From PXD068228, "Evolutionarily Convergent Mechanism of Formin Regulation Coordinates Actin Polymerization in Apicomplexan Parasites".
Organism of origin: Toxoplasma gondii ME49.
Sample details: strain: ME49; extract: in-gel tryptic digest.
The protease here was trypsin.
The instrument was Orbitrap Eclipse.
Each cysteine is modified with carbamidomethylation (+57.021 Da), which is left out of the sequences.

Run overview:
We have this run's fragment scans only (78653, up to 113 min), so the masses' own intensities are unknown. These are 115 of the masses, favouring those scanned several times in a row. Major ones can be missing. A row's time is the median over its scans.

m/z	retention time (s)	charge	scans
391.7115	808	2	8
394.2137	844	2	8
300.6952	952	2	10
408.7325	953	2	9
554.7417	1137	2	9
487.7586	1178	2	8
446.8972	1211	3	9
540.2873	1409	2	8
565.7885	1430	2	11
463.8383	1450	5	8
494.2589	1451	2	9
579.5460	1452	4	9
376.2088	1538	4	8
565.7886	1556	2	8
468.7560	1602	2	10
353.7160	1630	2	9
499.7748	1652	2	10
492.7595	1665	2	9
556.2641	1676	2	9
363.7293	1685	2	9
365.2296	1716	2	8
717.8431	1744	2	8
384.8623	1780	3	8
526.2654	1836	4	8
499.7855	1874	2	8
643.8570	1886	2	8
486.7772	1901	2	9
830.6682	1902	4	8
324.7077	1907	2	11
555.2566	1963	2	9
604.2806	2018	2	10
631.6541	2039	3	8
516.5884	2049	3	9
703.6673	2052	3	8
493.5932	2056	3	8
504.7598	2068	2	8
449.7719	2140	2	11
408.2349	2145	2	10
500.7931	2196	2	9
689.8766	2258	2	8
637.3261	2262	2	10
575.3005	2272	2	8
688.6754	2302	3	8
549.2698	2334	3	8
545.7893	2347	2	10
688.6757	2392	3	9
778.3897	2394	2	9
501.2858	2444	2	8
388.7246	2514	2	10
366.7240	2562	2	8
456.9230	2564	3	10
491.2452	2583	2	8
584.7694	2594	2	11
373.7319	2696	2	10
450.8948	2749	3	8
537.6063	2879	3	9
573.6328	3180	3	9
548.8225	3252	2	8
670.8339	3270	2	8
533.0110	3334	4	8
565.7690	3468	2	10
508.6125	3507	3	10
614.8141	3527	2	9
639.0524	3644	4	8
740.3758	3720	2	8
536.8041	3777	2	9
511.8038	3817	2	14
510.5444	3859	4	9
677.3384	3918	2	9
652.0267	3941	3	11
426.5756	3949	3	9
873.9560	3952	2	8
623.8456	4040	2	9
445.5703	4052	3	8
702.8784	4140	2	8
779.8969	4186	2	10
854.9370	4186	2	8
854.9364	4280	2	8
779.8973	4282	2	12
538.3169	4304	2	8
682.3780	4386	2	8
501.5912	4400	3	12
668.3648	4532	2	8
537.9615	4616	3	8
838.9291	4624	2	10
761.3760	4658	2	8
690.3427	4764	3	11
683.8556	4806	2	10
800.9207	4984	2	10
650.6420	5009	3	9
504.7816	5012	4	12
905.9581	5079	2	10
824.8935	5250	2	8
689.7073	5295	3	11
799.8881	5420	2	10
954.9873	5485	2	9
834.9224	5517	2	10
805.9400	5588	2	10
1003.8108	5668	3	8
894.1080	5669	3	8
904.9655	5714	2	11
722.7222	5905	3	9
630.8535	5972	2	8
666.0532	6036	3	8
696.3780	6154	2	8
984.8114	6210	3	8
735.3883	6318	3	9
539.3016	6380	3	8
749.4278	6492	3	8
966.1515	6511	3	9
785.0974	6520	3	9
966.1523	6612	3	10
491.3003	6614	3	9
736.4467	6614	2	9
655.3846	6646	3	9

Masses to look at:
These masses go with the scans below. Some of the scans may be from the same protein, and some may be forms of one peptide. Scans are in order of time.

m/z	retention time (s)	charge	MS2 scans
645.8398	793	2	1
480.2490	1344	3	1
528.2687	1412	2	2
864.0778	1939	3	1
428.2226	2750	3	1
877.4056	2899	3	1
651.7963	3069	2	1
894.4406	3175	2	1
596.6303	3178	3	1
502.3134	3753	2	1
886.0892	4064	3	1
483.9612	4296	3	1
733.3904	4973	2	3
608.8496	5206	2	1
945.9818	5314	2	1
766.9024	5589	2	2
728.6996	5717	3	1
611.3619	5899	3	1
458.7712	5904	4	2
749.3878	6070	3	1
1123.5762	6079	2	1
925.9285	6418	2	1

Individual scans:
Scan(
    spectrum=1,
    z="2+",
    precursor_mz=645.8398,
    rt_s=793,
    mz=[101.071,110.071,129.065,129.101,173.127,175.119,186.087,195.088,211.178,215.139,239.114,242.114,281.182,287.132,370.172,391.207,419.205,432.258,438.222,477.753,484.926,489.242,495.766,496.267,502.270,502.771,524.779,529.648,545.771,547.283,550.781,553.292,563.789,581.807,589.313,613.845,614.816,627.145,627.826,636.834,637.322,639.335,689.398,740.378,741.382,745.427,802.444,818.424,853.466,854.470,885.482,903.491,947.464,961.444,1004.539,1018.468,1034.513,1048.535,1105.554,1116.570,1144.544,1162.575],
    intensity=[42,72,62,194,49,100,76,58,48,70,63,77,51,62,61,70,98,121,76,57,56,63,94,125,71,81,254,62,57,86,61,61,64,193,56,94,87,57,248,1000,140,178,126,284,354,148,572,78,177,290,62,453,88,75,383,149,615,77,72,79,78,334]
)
Proposed peptide: GAGTTTGVVDREK (0.98)
From: RNA pseudouridine synthase superfamily protein (TGME49_306660, S8EVM2)
Peaks accounted for:
101.071,a2
129.065,b2
129.101,y1-H2O
186.087,b3
287.132,b4
370.172,b5-H2O
432.258,y3
502.771,y9^2+
547.283,y4
553.292,y10^2+
581.807,y11^2+
636.834,parent-H2O^2+
637.322,parent-NH3^2+
745.427,y6
802.444,y7
885.482,y8-H2O
903.491,y8
1004.539,y9
1116.570,a12
1144.544,b12

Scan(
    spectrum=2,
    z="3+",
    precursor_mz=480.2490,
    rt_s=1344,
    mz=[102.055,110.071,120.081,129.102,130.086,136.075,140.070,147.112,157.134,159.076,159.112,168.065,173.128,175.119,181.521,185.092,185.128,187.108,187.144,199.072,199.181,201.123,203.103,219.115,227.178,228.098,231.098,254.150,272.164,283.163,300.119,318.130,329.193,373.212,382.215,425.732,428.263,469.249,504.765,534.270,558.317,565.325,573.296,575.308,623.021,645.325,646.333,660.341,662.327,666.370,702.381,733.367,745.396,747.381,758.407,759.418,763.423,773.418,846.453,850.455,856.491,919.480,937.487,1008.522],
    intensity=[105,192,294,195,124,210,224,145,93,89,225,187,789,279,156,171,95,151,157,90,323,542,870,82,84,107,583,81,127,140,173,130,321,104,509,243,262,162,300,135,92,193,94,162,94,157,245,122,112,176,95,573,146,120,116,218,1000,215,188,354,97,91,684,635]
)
Proposed peptide: TESLASSPTHVGPR (0.99)
From: RNA pseudouridine synthase superfamily protein (TGME49_306660, S8EVM2)
Peaks accounted for:
102.055,Imm-E
110.071,Imm-H
157.134,int. LA-CO
159.076,int. AS
173.128,int. SL-CO
175.119,y1
185.092,int. SP
185.128,int. LA
201.123,int. SL
203.103,a2
231.098,b2
254.150,int. VGP
283.163,y5^2+
300.119,b3-H2O
318.130,b3
329.193,y3
373.212,y7-H2O^2+
382.215,y7^2+
425.732,y8^2+
428.263,y4
469.249,y9^2+
504.765,y10^2+
565.325,y5
660.341,y13-H2O^2+
666.370,y6
763.423,y7
850.455,y8
919.480,y9-H2O
937.487,y9
1008.522,y10

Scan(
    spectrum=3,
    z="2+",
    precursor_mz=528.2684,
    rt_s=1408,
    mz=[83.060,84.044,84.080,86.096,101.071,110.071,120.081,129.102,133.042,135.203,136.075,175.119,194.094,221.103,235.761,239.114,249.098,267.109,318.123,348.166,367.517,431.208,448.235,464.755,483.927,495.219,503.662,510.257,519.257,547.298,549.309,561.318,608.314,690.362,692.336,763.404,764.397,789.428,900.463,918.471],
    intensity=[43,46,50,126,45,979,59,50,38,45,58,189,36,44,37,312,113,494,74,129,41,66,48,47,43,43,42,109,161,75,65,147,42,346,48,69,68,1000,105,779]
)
Proposed peptide: HEVEILCR (0.99)
From: RNA pseudouridine synthase superfamily protein (TGME49_306660, S8EVM2)
Peaks accounted for:
84.044,Imm-E-H2O
86.096,Imm-L/I
110.071,Imm-H
133.042,Imm-C(cam)
175.119,y1
239.114,a2
249.098,b2-H2O
267.109,b2
318.123,y2-NH3
348.166,b3-H2O
431.208,y3-NH3
448.235,y3
495.219,b4
561.318,y4
690.362,y5
789.428,y6
900.463,y7-H2O
918.471,y7

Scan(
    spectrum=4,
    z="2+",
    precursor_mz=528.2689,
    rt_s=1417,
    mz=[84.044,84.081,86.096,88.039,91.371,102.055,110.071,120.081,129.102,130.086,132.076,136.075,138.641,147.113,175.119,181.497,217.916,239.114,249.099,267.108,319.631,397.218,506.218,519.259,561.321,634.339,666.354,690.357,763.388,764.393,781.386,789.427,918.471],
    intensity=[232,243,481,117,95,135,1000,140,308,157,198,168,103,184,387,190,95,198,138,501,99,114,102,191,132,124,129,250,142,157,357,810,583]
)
The same precursor as scan 3 and at about the same time. Recurring here: scan 3's b2, y1, y4, y5, y6 and y7.
Proposed peptide: HEVEILCR (0.99)
From: RNA pseudouridine synthase superfamily protein (TGME49_306660, S8EVM2)
Peaks accounted for:
84.044,Imm-E-H2O
86.096,Imm-L/I
102.055,Imm-E
110.071,Imm-H
175.119,y1
239.114,a2
249.099,b2-H2O
267.108,b2
519.259,parent-H2O^2+
561.321,y4
690.357,y5
789.427,y6
918.471,y7

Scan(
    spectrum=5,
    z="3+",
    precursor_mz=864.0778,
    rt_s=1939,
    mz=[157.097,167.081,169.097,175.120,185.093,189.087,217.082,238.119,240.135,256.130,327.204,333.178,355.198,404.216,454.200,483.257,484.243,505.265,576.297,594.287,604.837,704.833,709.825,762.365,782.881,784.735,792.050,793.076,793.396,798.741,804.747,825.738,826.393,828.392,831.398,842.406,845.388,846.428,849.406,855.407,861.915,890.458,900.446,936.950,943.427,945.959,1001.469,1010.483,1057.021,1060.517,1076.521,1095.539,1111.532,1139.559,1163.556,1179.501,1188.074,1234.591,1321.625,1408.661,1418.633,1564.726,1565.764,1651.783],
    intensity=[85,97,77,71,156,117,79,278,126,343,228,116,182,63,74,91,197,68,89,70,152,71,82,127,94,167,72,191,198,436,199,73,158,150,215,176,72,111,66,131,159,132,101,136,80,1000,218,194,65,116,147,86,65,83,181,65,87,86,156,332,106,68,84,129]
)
Proposed peptide: SEPSAVEPAASGVSSASGEKGEATAGEK (0.99)
From: RNA pseudouridine synthase superfamily protein (TGME49_306660, S8EVM2)
Peaks accounted for:
157.097,int. GV
167.081,int. PS-H2O
169.097,int. PA
185.093,int. PS
189.087,a2
217.082,b2
238.119,int. PSA-H2O
240.135,int. PAA
256.130,int. PSA
333.178,y3
355.198,int. PSAV
404.216,y4
454.200,b5-H2O
483.257,int. PAASGV
484.243,int. PSAVE
505.265,y5
576.297,y6
704.833,y15^2+
762.365,y8
782.881,y17^2+
792.050,y26^3+
826.393,y18^2+
861.915,y19^2+
890.458,y9
936.950,y21-H2O^2+
945.959,y21^2+
1001.469,y22-H2O^2+
1010.483,y22^2+
1076.521,y11
1095.539,y24^2+
1163.556,y12
1234.591,y13
1321.625,y14
1408.661,y15
1564.726,y17
1651.783,y18

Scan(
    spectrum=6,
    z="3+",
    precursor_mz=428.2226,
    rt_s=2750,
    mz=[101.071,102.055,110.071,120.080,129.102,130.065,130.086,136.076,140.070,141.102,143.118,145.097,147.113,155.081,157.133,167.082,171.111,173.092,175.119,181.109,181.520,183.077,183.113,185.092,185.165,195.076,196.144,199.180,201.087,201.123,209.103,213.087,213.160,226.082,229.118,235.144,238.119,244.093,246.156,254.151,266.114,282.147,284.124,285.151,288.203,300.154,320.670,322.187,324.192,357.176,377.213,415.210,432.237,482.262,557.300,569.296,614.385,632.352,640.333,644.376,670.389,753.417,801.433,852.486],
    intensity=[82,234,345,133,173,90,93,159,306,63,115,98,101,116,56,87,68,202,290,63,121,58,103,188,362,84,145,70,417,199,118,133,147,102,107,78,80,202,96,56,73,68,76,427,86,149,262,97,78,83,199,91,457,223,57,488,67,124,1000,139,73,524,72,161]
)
Proposed peptide: ETAEVIAHWAR (0.99)
From: RNA pseudouridine synthase superfamily protein (TGME49_306660, S8EVM2)
Peaks accounted for:
102.055,a1
110.071,Imm-H
145.097,int. TA-CO
155.081,int. TA-H2O
173.092,int. TA
175.119,y1
181.109,int. AH-CO
183.077,int. AE-H2O
185.165,int. VI-CO
201.087,int. AE
201.123,int. EV-CO
209.103,int. AH
213.087,b2-H2O
213.160,int. VI
229.118,int. EV
246.156,y2
282.147,int. AEV-H2O
284.124,b3-H2O
285.151,y4^2+
300.154,int. AEV
320.670,y5^2+
322.187,int. IAH
377.213,y6^2+
415.210,y3-NH3
432.237,y3
482.262,y8-H2O^2+
569.296,y4
640.333,y5
753.417,y6
852.486,y7

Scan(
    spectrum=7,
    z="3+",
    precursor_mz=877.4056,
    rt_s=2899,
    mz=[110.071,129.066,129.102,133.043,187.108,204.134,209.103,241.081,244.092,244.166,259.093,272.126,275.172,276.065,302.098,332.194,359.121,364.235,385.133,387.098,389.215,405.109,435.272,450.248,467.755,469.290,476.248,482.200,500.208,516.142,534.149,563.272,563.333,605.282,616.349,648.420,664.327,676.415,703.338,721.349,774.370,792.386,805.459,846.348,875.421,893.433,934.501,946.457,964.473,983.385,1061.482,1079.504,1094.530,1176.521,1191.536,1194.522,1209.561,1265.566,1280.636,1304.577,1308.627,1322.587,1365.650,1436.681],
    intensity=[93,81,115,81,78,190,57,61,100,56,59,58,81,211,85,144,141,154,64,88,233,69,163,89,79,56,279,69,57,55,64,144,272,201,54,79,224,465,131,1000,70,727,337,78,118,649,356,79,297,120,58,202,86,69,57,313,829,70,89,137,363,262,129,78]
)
Proposed peptide: LLHAQIEECDVGADDATAGTSSGGAGK (0.99)
From: RNA pseudouridine synthase superfamily protein (TGME49_306660, S8EVM2)
Peaks accounted for:
110.071,Imm-H
129.066,int. GA
129.102,y1-H2O
133.043,Imm-C(cam)
187.108,y2-NH3
204.134,y2
209.103,int. HA
241.081,int. EE-H2O
244.092,int. GAD
259.093,int. EE
272.126,int. DVG
275.172,y3
276.065,int. CD
302.098,int. ADD
332.194,y4
359.121,int. GADD
364.235,b3
387.098,int. ECD-H2O
389.215,y5
405.109,int. ECD
435.272,b4
450.248,int. LHAQ
467.755,b8^2+
476.248,y6
534.149,int. EECD
563.333,b5
605.282,b10^2+
648.420,a6
664.327,y8
676.415,b6
703.338,y9-H2O
721.349,y9
774.370,y10-H2O
792.386,y10
805.459,b7
875.421,y11-H2O
893.433,y11
934.501,b8
946.457,y12-H2O
964.473,y12
1061.482,y13-H2O
1079.504,y13
1094.530,b9
1176.521,y14-H2O
1194.522,y14
1209.561,b10
1265.566,y15
1280.636,a11
1304.577,y16-H2O
1308.627,b11
1322.587,y16
1365.650,b12
1436.681,b13

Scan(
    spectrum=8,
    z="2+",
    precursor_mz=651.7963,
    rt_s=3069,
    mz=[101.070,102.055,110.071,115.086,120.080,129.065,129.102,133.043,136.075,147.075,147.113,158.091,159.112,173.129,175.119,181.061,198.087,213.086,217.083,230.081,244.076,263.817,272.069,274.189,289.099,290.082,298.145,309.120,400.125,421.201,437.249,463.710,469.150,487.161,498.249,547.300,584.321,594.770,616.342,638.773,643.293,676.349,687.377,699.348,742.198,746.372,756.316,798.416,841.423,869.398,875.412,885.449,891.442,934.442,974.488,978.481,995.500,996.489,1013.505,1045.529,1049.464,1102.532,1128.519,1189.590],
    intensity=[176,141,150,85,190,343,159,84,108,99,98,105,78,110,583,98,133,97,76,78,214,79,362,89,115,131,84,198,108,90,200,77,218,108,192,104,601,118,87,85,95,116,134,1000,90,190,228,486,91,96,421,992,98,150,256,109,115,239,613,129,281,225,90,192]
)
Proposed peptide: ECQSVDFYVR (0.99)
From: RNA pseudouridine synthase superfamily protein (TGME49_306660, S8EVM2)
Peaks accounted for:
101.070,Imm-Q
102.055,a1
120.080,Imm-F
133.043,Imm-C(cam)
136.075,Imm-Y
158.091,y1-NH3
175.119,y1
272.069,b2-H2O
274.189,y2
289.099,int. CQ
290.082,b2
400.125,b3-H2O
437.249,y3
487.161,b4-H2O
498.249,y8-H2O^2+
584.321,y4
699.348,y5
798.416,y6
885.449,y7
995.500,y8-H2O
996.489,y8-NH3
1013.505,y8

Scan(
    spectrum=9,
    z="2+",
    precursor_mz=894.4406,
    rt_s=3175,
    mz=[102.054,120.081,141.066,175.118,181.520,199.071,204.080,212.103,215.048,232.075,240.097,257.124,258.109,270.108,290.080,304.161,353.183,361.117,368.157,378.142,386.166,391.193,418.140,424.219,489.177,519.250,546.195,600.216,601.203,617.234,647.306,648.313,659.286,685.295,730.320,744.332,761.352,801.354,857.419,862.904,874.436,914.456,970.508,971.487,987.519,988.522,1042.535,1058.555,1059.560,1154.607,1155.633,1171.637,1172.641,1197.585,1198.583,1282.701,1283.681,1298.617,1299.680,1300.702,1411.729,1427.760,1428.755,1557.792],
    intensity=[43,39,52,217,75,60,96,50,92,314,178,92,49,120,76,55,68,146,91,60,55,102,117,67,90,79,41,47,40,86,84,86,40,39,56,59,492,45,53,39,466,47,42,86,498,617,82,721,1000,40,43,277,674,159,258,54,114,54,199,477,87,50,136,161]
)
Proposed peptide: ACEQQLALLNQQSER (0.99)
From: RNA pseudouridine synthase superfamily protein (TGME49_306660, S8EVM2)
Peaks accounted for:
102.054,Imm-E
175.118,y1
204.080,a2
232.075,b2
240.097,int. EQ-H2O
257.124,int. QQ
258.109,int. EQ
290.080,int. CE
304.161,y2
361.117,b3
368.157,int. EQQ-H2O
386.166,int. EQQ
391.193,y3
418.140,int. CEQ
489.177,b4
519.250,y4
546.195,int. CEQQ
617.234,b5
647.306,y5
730.320,b6
744.332,y6-NH3
761.352,y6
801.354,b7
874.436,y7
987.519,y8
988.522,y8 iso1
1058.555,y9
1154.607,y10-NH3
1171.637,y10
1427.760,y12

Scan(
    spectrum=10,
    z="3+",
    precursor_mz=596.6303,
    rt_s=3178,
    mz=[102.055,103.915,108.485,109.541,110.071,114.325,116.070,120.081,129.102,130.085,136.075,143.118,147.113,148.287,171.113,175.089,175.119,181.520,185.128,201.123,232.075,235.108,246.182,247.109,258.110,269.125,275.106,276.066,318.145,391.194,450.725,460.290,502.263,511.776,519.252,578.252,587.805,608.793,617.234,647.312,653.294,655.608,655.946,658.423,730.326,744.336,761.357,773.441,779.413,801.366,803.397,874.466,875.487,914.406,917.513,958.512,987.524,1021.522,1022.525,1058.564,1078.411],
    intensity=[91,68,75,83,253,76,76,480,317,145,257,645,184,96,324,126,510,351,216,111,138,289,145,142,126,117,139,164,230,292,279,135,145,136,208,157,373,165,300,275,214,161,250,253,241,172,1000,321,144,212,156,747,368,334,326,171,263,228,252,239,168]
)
The same neutral mass as scan 9, at another charge and at about the same time. Shared peaks include that scan's b7, y1, y3, y4, y5, y6, y8 and y9.
Proposed peptide: ACEQQLALLNQQSER (0.99)
From: RNA pseudouridine synthase superfamily protein (TGME49_306660, S8EVM2)
Peaks accounted for:
102.055,Imm-E
175.119,y1
232.075,b2
391.194,y3
519.252,y4
617.234,b5
647.312,y5
730.326,b6
744.336,y6-NH3
761.357,y6
801.366,b7
987.524,y8
1058.564,y9

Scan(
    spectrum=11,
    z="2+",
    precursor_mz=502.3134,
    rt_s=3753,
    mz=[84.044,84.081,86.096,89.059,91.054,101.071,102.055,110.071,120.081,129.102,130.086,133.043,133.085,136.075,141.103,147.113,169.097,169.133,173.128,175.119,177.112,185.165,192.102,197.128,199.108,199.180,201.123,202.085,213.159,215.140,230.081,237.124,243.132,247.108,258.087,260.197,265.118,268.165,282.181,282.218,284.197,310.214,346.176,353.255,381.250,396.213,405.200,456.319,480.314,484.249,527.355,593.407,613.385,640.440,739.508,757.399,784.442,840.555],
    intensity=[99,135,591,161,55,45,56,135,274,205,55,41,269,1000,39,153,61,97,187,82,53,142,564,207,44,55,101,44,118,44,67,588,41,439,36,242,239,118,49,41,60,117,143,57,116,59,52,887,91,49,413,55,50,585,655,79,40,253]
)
Proposed peptide: YTVLAPVIK (0.99)
From: RNA pseudouridine synthase superfamily protein (TGME49_306660, S8EVM2)
Peaks accounted for:
84.081,Imm-K-NH3
86.096,Imm-L/I
129.102,y1-H2O
130.086,y1-NH3
136.075,Imm-Y
141.103,int. AP-CO
147.113,y1
169.097,int. AP
169.133,int. PV-CO
173.128,int. TV-CO
185.165,int. VL-CO
197.128,int. PV
201.123,int. TV
213.159,int. VL
237.124,a2
247.108,b2-H2O
260.197,y2
265.118,b2
268.165,int. APV
282.181,int. LAP
284.197,int. VLA
310.214,int. PVI
346.176,b3-H2O
381.250,int. VLAP
456.319,y4
527.355,y5
640.440,y6
739.508,y7
840.555,y8

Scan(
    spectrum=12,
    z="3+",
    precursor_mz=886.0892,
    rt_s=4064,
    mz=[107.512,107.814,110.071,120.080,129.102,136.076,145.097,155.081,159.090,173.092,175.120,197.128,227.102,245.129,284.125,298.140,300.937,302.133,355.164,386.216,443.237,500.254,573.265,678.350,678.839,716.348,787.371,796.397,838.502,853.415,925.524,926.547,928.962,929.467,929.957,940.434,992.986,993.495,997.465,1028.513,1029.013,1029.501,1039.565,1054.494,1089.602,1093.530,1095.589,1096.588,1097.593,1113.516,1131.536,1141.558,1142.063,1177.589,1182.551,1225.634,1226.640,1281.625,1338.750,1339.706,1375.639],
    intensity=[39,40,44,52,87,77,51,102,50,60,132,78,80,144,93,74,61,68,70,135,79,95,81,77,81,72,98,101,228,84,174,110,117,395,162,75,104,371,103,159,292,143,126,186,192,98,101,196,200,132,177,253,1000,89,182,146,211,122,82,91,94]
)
Proposed peptide: TTAYHAAAWSAPFVQGGSGPPSEGPGR (0.90)
From: RNA pseudouridine synthase superfamily protein (TGME49_306660, S8EVM2)
Peaks accounted for:
110.071,Imm-H
120.080,Imm-F
136.076,Imm-Y
159.090,Imm-W
175.120,y1
284.125,int. EGP
386.216,y4
716.348,b7
787.371,b8
796.397,y8
853.415,y9
940.434,y10
997.465,y11
1054.494,y12
1113.516,b11-H2O
1131.536,b11
1182.551,y13
1281.625,y14
1375.639,b13

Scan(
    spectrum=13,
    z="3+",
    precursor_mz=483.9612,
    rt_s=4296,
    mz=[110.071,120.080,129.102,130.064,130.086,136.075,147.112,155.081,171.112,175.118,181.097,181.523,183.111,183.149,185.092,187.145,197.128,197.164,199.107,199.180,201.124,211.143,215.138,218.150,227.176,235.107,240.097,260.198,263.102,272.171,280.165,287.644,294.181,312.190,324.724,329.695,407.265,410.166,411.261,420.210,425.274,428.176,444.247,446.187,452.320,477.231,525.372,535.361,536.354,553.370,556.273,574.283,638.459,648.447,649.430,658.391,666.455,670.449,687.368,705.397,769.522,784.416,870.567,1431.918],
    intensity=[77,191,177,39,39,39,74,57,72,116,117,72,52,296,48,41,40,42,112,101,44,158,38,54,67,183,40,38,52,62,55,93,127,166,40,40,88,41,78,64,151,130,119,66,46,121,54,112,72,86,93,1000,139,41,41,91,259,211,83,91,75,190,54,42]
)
Proposed peptide: KIPLTLPLPGSGEK (0.99)
From: RNA pseudouridine synthase superfamily protein (TGME49_306660, S8EVM2)
Peaks accounted for:
129.102,y1-H2O
130.086,y1-NH3
147.112,y1
218.150,b4-NH3^2+
287.644,y6^2+
294.181,int. PLT-H2O
312.190,int. PLT
324.724,b6-H2O^2+
420.210,y4
425.274,int. IPLT
428.176,int. PGSGE
452.320,b4
477.231,y5
525.372,a5
535.361,b5-H2O
536.354,b5-NH3
553.370,b5
556.273,y6-H2O
574.283,y6
638.459,a6
648.447,b6-H2O
649.430,b6-NH3
666.455,b6
687.368,y7
784.416,y8

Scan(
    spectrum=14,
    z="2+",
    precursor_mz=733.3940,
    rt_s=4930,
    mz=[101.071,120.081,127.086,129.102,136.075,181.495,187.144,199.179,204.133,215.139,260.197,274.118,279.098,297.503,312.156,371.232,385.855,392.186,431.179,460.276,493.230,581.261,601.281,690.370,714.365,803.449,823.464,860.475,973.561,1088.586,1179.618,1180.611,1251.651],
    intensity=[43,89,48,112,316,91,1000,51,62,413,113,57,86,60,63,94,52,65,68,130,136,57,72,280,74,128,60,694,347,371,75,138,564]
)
Proposed peptide: TLYDLGITEAEIK (0.99)
From: RNA pseudouridine synthase superfamily protein (TGME49_306660, S8EVM2)
Peaks accounted for:
129.102,y1-H2O
136.075,Imm-Y
187.144,a2
215.139,b2
260.197,y2
279.098,int. YD
371.232,y3-H2O
431.179,int. TEAE
460.276,y4
493.230,b4
690.370,y6
803.449,y7
860.475,y8
973.561,y9
1088.586,y10
1251.651,y11

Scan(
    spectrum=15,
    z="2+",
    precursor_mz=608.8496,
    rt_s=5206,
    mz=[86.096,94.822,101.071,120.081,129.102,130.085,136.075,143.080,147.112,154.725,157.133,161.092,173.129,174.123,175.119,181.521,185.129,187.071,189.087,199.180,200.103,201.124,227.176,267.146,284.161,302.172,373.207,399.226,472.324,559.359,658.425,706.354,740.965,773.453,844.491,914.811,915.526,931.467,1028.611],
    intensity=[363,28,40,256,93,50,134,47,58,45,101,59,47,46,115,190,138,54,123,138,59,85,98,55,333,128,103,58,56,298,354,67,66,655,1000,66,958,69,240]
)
Proposed peptide: TSLAADVSAILR (0.99)
From: RNA pseudouridine synthase superfamily protein (TGME49_306660, S8EVM2)
Peaks accounted for:
86.096,Imm-L/I
143.080,int. AA
157.133,int. LA-CO
161.092,a2
173.129,int. SL-CO
175.119,y1
185.129,int. LA
187.071,int. AD
189.087,b2
199.180,int. IL-CO
201.124,int. SL
227.176,int. IL
284.161,b3-H2O
302.172,b3
373.207,b4
472.324,y4
559.359,y5
658.425,y6
773.453,y7
844.491,y8
915.526,y9
1028.611,y10

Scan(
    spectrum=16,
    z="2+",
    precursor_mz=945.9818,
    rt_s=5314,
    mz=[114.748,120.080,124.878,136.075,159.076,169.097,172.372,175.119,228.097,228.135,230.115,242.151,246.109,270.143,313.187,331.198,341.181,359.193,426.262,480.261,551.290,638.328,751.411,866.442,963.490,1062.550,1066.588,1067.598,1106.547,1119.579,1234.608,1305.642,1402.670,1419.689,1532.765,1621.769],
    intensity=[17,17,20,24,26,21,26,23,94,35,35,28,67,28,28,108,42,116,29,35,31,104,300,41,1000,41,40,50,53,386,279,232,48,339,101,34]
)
Proposed peptide: STGLLNADGVPDISAGFTR (0.99)
From: RNA pseudouridine synthase superfamily protein (TGME49_306660, S8EVM2)
Peaks accounted for:
120.080,Imm-F
159.076,int. TG
175.119,y1
228.097,b3-H2O
228.135,int. LN
246.109,b3
331.198,a4
341.181,b4-H2O
359.193,b4
480.261,y4
551.290,y5
638.328,y6
751.411,y7
866.442,y8
963.490,y9
1062.550,y10
1119.579,y11
1234.608,y12
1305.642,y13
1402.670,y14-NH3
1419.689,y14
1532.765,y15

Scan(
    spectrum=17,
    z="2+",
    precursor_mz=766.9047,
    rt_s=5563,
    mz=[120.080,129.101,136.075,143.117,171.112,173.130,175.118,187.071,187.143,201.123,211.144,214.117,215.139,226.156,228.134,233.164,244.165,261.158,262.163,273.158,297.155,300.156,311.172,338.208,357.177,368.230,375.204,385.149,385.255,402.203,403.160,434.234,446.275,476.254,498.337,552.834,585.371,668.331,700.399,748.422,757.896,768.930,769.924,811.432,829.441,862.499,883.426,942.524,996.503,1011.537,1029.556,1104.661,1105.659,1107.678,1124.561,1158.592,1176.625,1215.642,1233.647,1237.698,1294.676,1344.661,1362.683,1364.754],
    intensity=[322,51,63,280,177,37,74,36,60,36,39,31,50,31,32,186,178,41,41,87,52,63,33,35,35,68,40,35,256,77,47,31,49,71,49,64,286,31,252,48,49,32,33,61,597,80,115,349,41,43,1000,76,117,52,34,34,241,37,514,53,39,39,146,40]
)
Proposed peptide: GLEGFSIEDSLPIR (0.99)
From: RNA pseudouridine synthase superfamily protein (TGME49_306660, S8EVM2)
Peaks accounted for:
120.080,Imm-F
143.117,a2
171.112,b2
173.130,int. SI-CO
175.118,y1
187.071,int. EG
201.123,int. SI
211.144,int. LP
300.156,b3
357.177,b4
368.230,y3-NH3
385.255,y3
498.337,y4
585.371,y5
700.399,y6
757.896,parent-H2O^2+
811.432,y7-H2O
829.441,y7
942.524,y8
1011.537,y9-H2O
1029.556,y9
1176.625,y10
1215.642,y11-H2O
1233.647,y11
1362.683,y12

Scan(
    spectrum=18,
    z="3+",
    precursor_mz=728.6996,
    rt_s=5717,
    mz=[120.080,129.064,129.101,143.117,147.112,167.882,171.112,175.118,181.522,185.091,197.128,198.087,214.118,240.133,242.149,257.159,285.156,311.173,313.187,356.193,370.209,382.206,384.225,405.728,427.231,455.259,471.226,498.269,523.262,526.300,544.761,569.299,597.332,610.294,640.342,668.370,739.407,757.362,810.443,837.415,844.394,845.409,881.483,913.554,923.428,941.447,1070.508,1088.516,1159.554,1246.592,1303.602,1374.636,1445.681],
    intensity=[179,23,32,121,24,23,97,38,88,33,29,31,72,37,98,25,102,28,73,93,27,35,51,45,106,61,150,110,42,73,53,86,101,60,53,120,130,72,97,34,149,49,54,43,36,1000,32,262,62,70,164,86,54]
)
Proposed peptide: AVAAAAAAAAAAGSAFPSFSSFGGR (0.99)
From: RNA pseudouridine synthase superfamily protein (TGME49_306660, S8EVM2)
Peaks accounted for:
120.080,Imm-F
129.064,int. AG
143.117,a2
171.112,b2
175.118,y1
185.091,int. PS
214.118,int. AAA
242.149,b3
285.156,int. AAAA
313.187,b4
384.225,b5
455.259,b6
471.226,y9^2+
523.262,y5
526.300,b7
544.761,y10^2+
597.332,b8
610.294,y6
668.370,b9
739.407,b10
757.362,y7
810.443,b11
844.394,y8
881.483,b12
923.428,y9-H2O
941.447,y9
1070.508,y10-H2O
1088.516,y10
1159.554,y11
1246.592,y12
1303.602,y13
1374.636,y14
1445.681,y15

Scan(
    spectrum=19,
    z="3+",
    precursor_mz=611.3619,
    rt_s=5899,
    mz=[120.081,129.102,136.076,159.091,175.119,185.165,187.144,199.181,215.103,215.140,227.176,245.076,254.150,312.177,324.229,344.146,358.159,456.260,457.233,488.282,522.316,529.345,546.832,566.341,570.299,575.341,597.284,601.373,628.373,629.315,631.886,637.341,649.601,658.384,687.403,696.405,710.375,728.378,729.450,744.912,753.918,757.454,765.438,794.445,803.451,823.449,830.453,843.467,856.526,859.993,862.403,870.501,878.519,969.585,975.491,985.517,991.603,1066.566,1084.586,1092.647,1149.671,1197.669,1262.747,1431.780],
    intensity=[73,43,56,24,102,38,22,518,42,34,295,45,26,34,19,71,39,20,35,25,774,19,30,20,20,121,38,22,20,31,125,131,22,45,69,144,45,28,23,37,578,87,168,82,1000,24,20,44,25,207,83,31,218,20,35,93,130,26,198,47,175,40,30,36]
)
Proposed peptide: LLVDELGTLLKDPLHR (0.99)
From: RNA pseudouridine synthase superfamily protein (TGME49_306660, S8EVM2)
Peaks accounted for:
175.119,y1
187.144,int. TL-CO
199.181,a2
215.103,int. VD
215.140,int. TL
227.176,b2
245.076,int. DE
312.177,y2
344.146,int. VDE
358.159,int. DEL
457.233,int. LVDE
522.316,y4
546.832,y9^2+
566.341,y10-H2O^2+
575.341,y10^2+
631.886,y11^2+
637.341,y5
687.403,y12-H2O^2+
696.405,y12^2+
744.912,y13-H2O^2+
753.918,y13^2+
765.438,y6
794.445,y14-H2O^2+
803.451,y14^2+
823.449,b8-H2O
859.993,y15^2+
878.519,y7
991.603,y8
1092.647,y9
1149.671,y10
1262.747,y11

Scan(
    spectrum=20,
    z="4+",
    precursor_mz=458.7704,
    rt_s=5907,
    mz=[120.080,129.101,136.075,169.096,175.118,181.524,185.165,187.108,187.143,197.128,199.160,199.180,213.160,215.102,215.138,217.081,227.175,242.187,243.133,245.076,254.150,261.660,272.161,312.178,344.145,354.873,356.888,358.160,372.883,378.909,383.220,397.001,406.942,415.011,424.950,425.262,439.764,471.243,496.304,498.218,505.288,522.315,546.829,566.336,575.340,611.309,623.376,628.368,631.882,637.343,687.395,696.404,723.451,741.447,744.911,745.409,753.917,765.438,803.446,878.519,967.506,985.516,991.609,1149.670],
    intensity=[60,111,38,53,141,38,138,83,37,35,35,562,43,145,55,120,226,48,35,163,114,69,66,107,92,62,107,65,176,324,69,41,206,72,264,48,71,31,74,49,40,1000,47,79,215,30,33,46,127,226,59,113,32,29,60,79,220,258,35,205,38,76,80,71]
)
The same neutral mass as scan 19, at another charge and at about the same time. Recurring here: that scan's y8, y9^2+, y10, y10^2+, y11^2+, y12^2+, y13^2+ and y14^2+.
Proposed peptide: LLVDELGTLLKDPLHR (0.99)
From: RNA pseudouridine synthase superfamily protein (TGME49_306660, S8EVM2)
Peaks accounted for:
175.118,y1
185.165,int. LV-CO
187.108,int. VD-CO
187.143,int. TL-CO
197.128,int. TL-H2O
199.180,a2
213.160,int. LV
215.102,int. VD
215.138,int. TL
217.081,int. DE-CO
227.175,b2
242.187,int. LK
243.133,int. EL
245.076,int. DE
254.150,int. LGT-H2O
261.660,y4^2+
272.161,int. LGT
312.178,y2
344.145,int. VDE
358.160,int. DEL
383.220,y6^2+
425.262,y3
439.764,y7^2+
496.304,y8^2+
505.288,y4-NH3
522.315,y4
546.829,y9^2+
566.336,y10-H2O^2+
575.340,y10^2+
631.882,y11^2+
637.343,y5
687.395,y12-H2O^2+
696.404,y12^2+
744.911,y13-H2O^2+
745.409,y13-NH3^2+
753.917,y13^2+
765.438,y6
803.446,y14^2+
878.519,y7
991.609,y8
1149.670,y10

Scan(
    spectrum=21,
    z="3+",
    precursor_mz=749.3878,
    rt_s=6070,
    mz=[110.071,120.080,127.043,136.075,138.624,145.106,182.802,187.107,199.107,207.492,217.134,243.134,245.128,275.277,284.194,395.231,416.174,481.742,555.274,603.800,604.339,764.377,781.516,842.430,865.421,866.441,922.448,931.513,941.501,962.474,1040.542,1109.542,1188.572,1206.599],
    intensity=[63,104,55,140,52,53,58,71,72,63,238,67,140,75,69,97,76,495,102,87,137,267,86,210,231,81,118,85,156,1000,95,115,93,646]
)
Proposed peptide: ELLGLGDSGVVPFPTCGTLASR (0.90)
From: RNA pseudouridine synthase superfamily protein (TGME49_306660, S8EVM2)
Peaks accounted for:
120.080,Imm-F
199.107,int. PT
243.134,b2
245.128,y2-NH3
395.231,b4-H2O
481.742,y9^2+
555.274,y10^2+
603.800,y11^2+
604.339,y6
764.377,y7
842.430,b9
865.421,y8
941.501,b10
962.474,y9
1109.542,y10
1188.572,y11-H2O
1206.599,y11

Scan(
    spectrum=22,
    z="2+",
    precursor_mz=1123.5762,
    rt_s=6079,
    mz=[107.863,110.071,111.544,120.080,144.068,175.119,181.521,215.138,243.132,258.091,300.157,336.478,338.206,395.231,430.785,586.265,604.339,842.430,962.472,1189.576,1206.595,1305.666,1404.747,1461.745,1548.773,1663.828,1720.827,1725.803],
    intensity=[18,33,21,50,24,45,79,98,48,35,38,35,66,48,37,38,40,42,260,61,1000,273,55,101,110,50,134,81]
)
The same neutral mass as scan 21, in a different charge state and at about the same time. Shared peaks include that scan's b2, b9, y6, y9 and y11.
Proposed peptide: ELLGLGDSGVVPFPTCGTLASR (0.99)
From: RNA pseudouridine synthase superfamily protein (TGME49_306660, S8EVM2)
Peaks accounted for:
120.080,Imm-F
175.119,y1
215.138,a2
243.132,b2
338.206,b3-H2O
395.231,b4-H2O
604.339,y6
842.430,b9
962.472,y9
1189.576,y11-NH3
1206.595,y11
1305.666,y12
1404.747,y13
1461.745,y14
1548.773,y15
1663.828,y16
1720.827,y17

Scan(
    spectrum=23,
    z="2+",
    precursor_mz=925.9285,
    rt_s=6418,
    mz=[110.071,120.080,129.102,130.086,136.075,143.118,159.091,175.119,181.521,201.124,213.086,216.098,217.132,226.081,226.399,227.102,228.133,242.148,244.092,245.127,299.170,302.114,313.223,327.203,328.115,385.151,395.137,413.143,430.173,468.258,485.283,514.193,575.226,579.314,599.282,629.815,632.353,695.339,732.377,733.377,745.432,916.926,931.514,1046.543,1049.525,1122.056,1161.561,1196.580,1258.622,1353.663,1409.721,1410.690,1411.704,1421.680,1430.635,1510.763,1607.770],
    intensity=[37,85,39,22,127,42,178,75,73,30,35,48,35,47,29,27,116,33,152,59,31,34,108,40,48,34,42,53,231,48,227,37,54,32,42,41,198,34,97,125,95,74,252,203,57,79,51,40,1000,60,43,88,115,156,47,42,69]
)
Proposed peptide: QDWYPDDWIFPNVR (0.99)
From: RNA pseudouridine synthase superfamily protein (TGME49_306660, S8EVM2)
Peaks accounted for:
120.080,Imm-F
136.075,Imm-Y
159.091,Imm-W
175.119,y1
213.086,int. PD
216.098,a2
217.132,int. FP-CO
226.081,b2-H2O
244.092,b2
245.127,int. FP
302.114,int. DW
328.115,int. PDD
413.143,b3-NH3
430.173,b3
468.258,y4-NH3
485.283,y4
514.193,int. PDDW
575.226,b4-H2O
629.815,y10^2+
632.353,y5
745.432,y6
916.926,parent-H2O^2+
931.514,y7
1046.543,y8
1161.561,y9
1258.622,y10
1421.680,y11
1607.770,y12

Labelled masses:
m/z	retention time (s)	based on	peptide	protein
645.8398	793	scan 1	GAGTTTGVVDREK	RNA pseudouridine synthase superfamily protein (S8EVM2)
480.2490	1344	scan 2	TESLASSPTHVGPR	RNA pseudouridine synthase superfamily protein (S8EVM2)
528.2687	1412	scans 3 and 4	HEVEILCR	RNA pseudouridine synthase superfamily protein (S8EVM2)
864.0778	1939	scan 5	SEPSAVEPAASGVSSASGEKGEATAGEK	RNA pseudouridine synthase superfamily protein (S8EVM2)
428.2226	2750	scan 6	ETAEVIAHWAR	RNA pseudouridine synthase superfamily protein (S8EVM2)
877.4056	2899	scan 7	LLHAQIEECDVGADDATAGTSSGGAGK	RNA pseudouridine synthase superfamily protein (S8EVM2)
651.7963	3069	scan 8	ECQSVDFYVR	RNA pseudouridine synthase superfamily protein (S8EVM2)
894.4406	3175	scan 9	ACEQQLALLNQQSER	RNA pseudouridine synthase superfamily protein (S8EVM2)
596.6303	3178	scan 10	ACEQQLALLNQQSER	RNA pseudouridine synthase superfamily protein (S8EVM2)
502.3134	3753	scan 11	YTVLAPVIK	RNA pseudouridine synthase superfamily protein (S8EVM2)
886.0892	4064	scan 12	TTAYHAAAWSAPFVQGGSGPPSEGPGR	RNA pseudouridine synthase superfamily protein (S8EVM2)
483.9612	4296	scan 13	KIPLTLPLPGSGEK	RNA pseudouridine synthase superfamily protein (S8EVM2)
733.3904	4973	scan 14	TLYDLGITEAEIK	RNA pseudouridine synthase superfamily protein (S8EVM2)
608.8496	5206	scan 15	TSLAADVSAILR	RNA pseudouridine synthase superfamily protein (S8EVM2)
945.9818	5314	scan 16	STGLLNADGVPDISAGFTR	RNA pseudouridine synthase superfamily protein (S8EVM2)
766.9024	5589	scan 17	GLEGFSIEDSLPIR	RNA pseudouridine synthase superfamily protein (S8EVM2)
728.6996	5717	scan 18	AVAAAAAAAAAAGSAFPSFSSFGGR	RNA pseudouridine synthase superfamily protein (S8EVM2)
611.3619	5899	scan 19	LLVDELGTLLKDPLHR	RNA pseudouridine synthase superfamily protein (S8EVM2)
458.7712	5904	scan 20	LLVDELGTLLKDPLHR	RNA pseudouridine synthase superfamily protein (S8EVM2)
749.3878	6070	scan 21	ELLGLGDSGVVPFPTCGTLASR	RNA pseudouridine synthase superfamily protein (S8EVM2)
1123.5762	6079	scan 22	ELLGLGDSGVVPFPTCGTLASR	RNA pseudouridine synthase superfamily protein (S8EVM2)
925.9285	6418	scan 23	QDWYPDDWIFPNVR	RNA pseudouridine synthase superfamily protein (S8EVM2)

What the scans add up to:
- Scans 1, 2, 3, 4, 5, 6, 7, 8, 9, 10, 11, 12, 13, 14, 15, 16, 17, 18, 19, 20, 21, 22 and 23: 19 peptides of RNA pseudouridine synthase superfamily protein (TGME49_306660, S8EVM2). These scans cover residues 1157-1166, 1219-1232, 1547-1573, 1680-1704, 1758-1776, 1855-1867, 2070-2082, 2221-2229, 2361-2388, 2415-2439, 2448-2463, 2473-2480, 2933-2944, 3028-3041, 3183-3204, 3241-3254, 3328-3354 and 3363-3377 of its 6535 residues.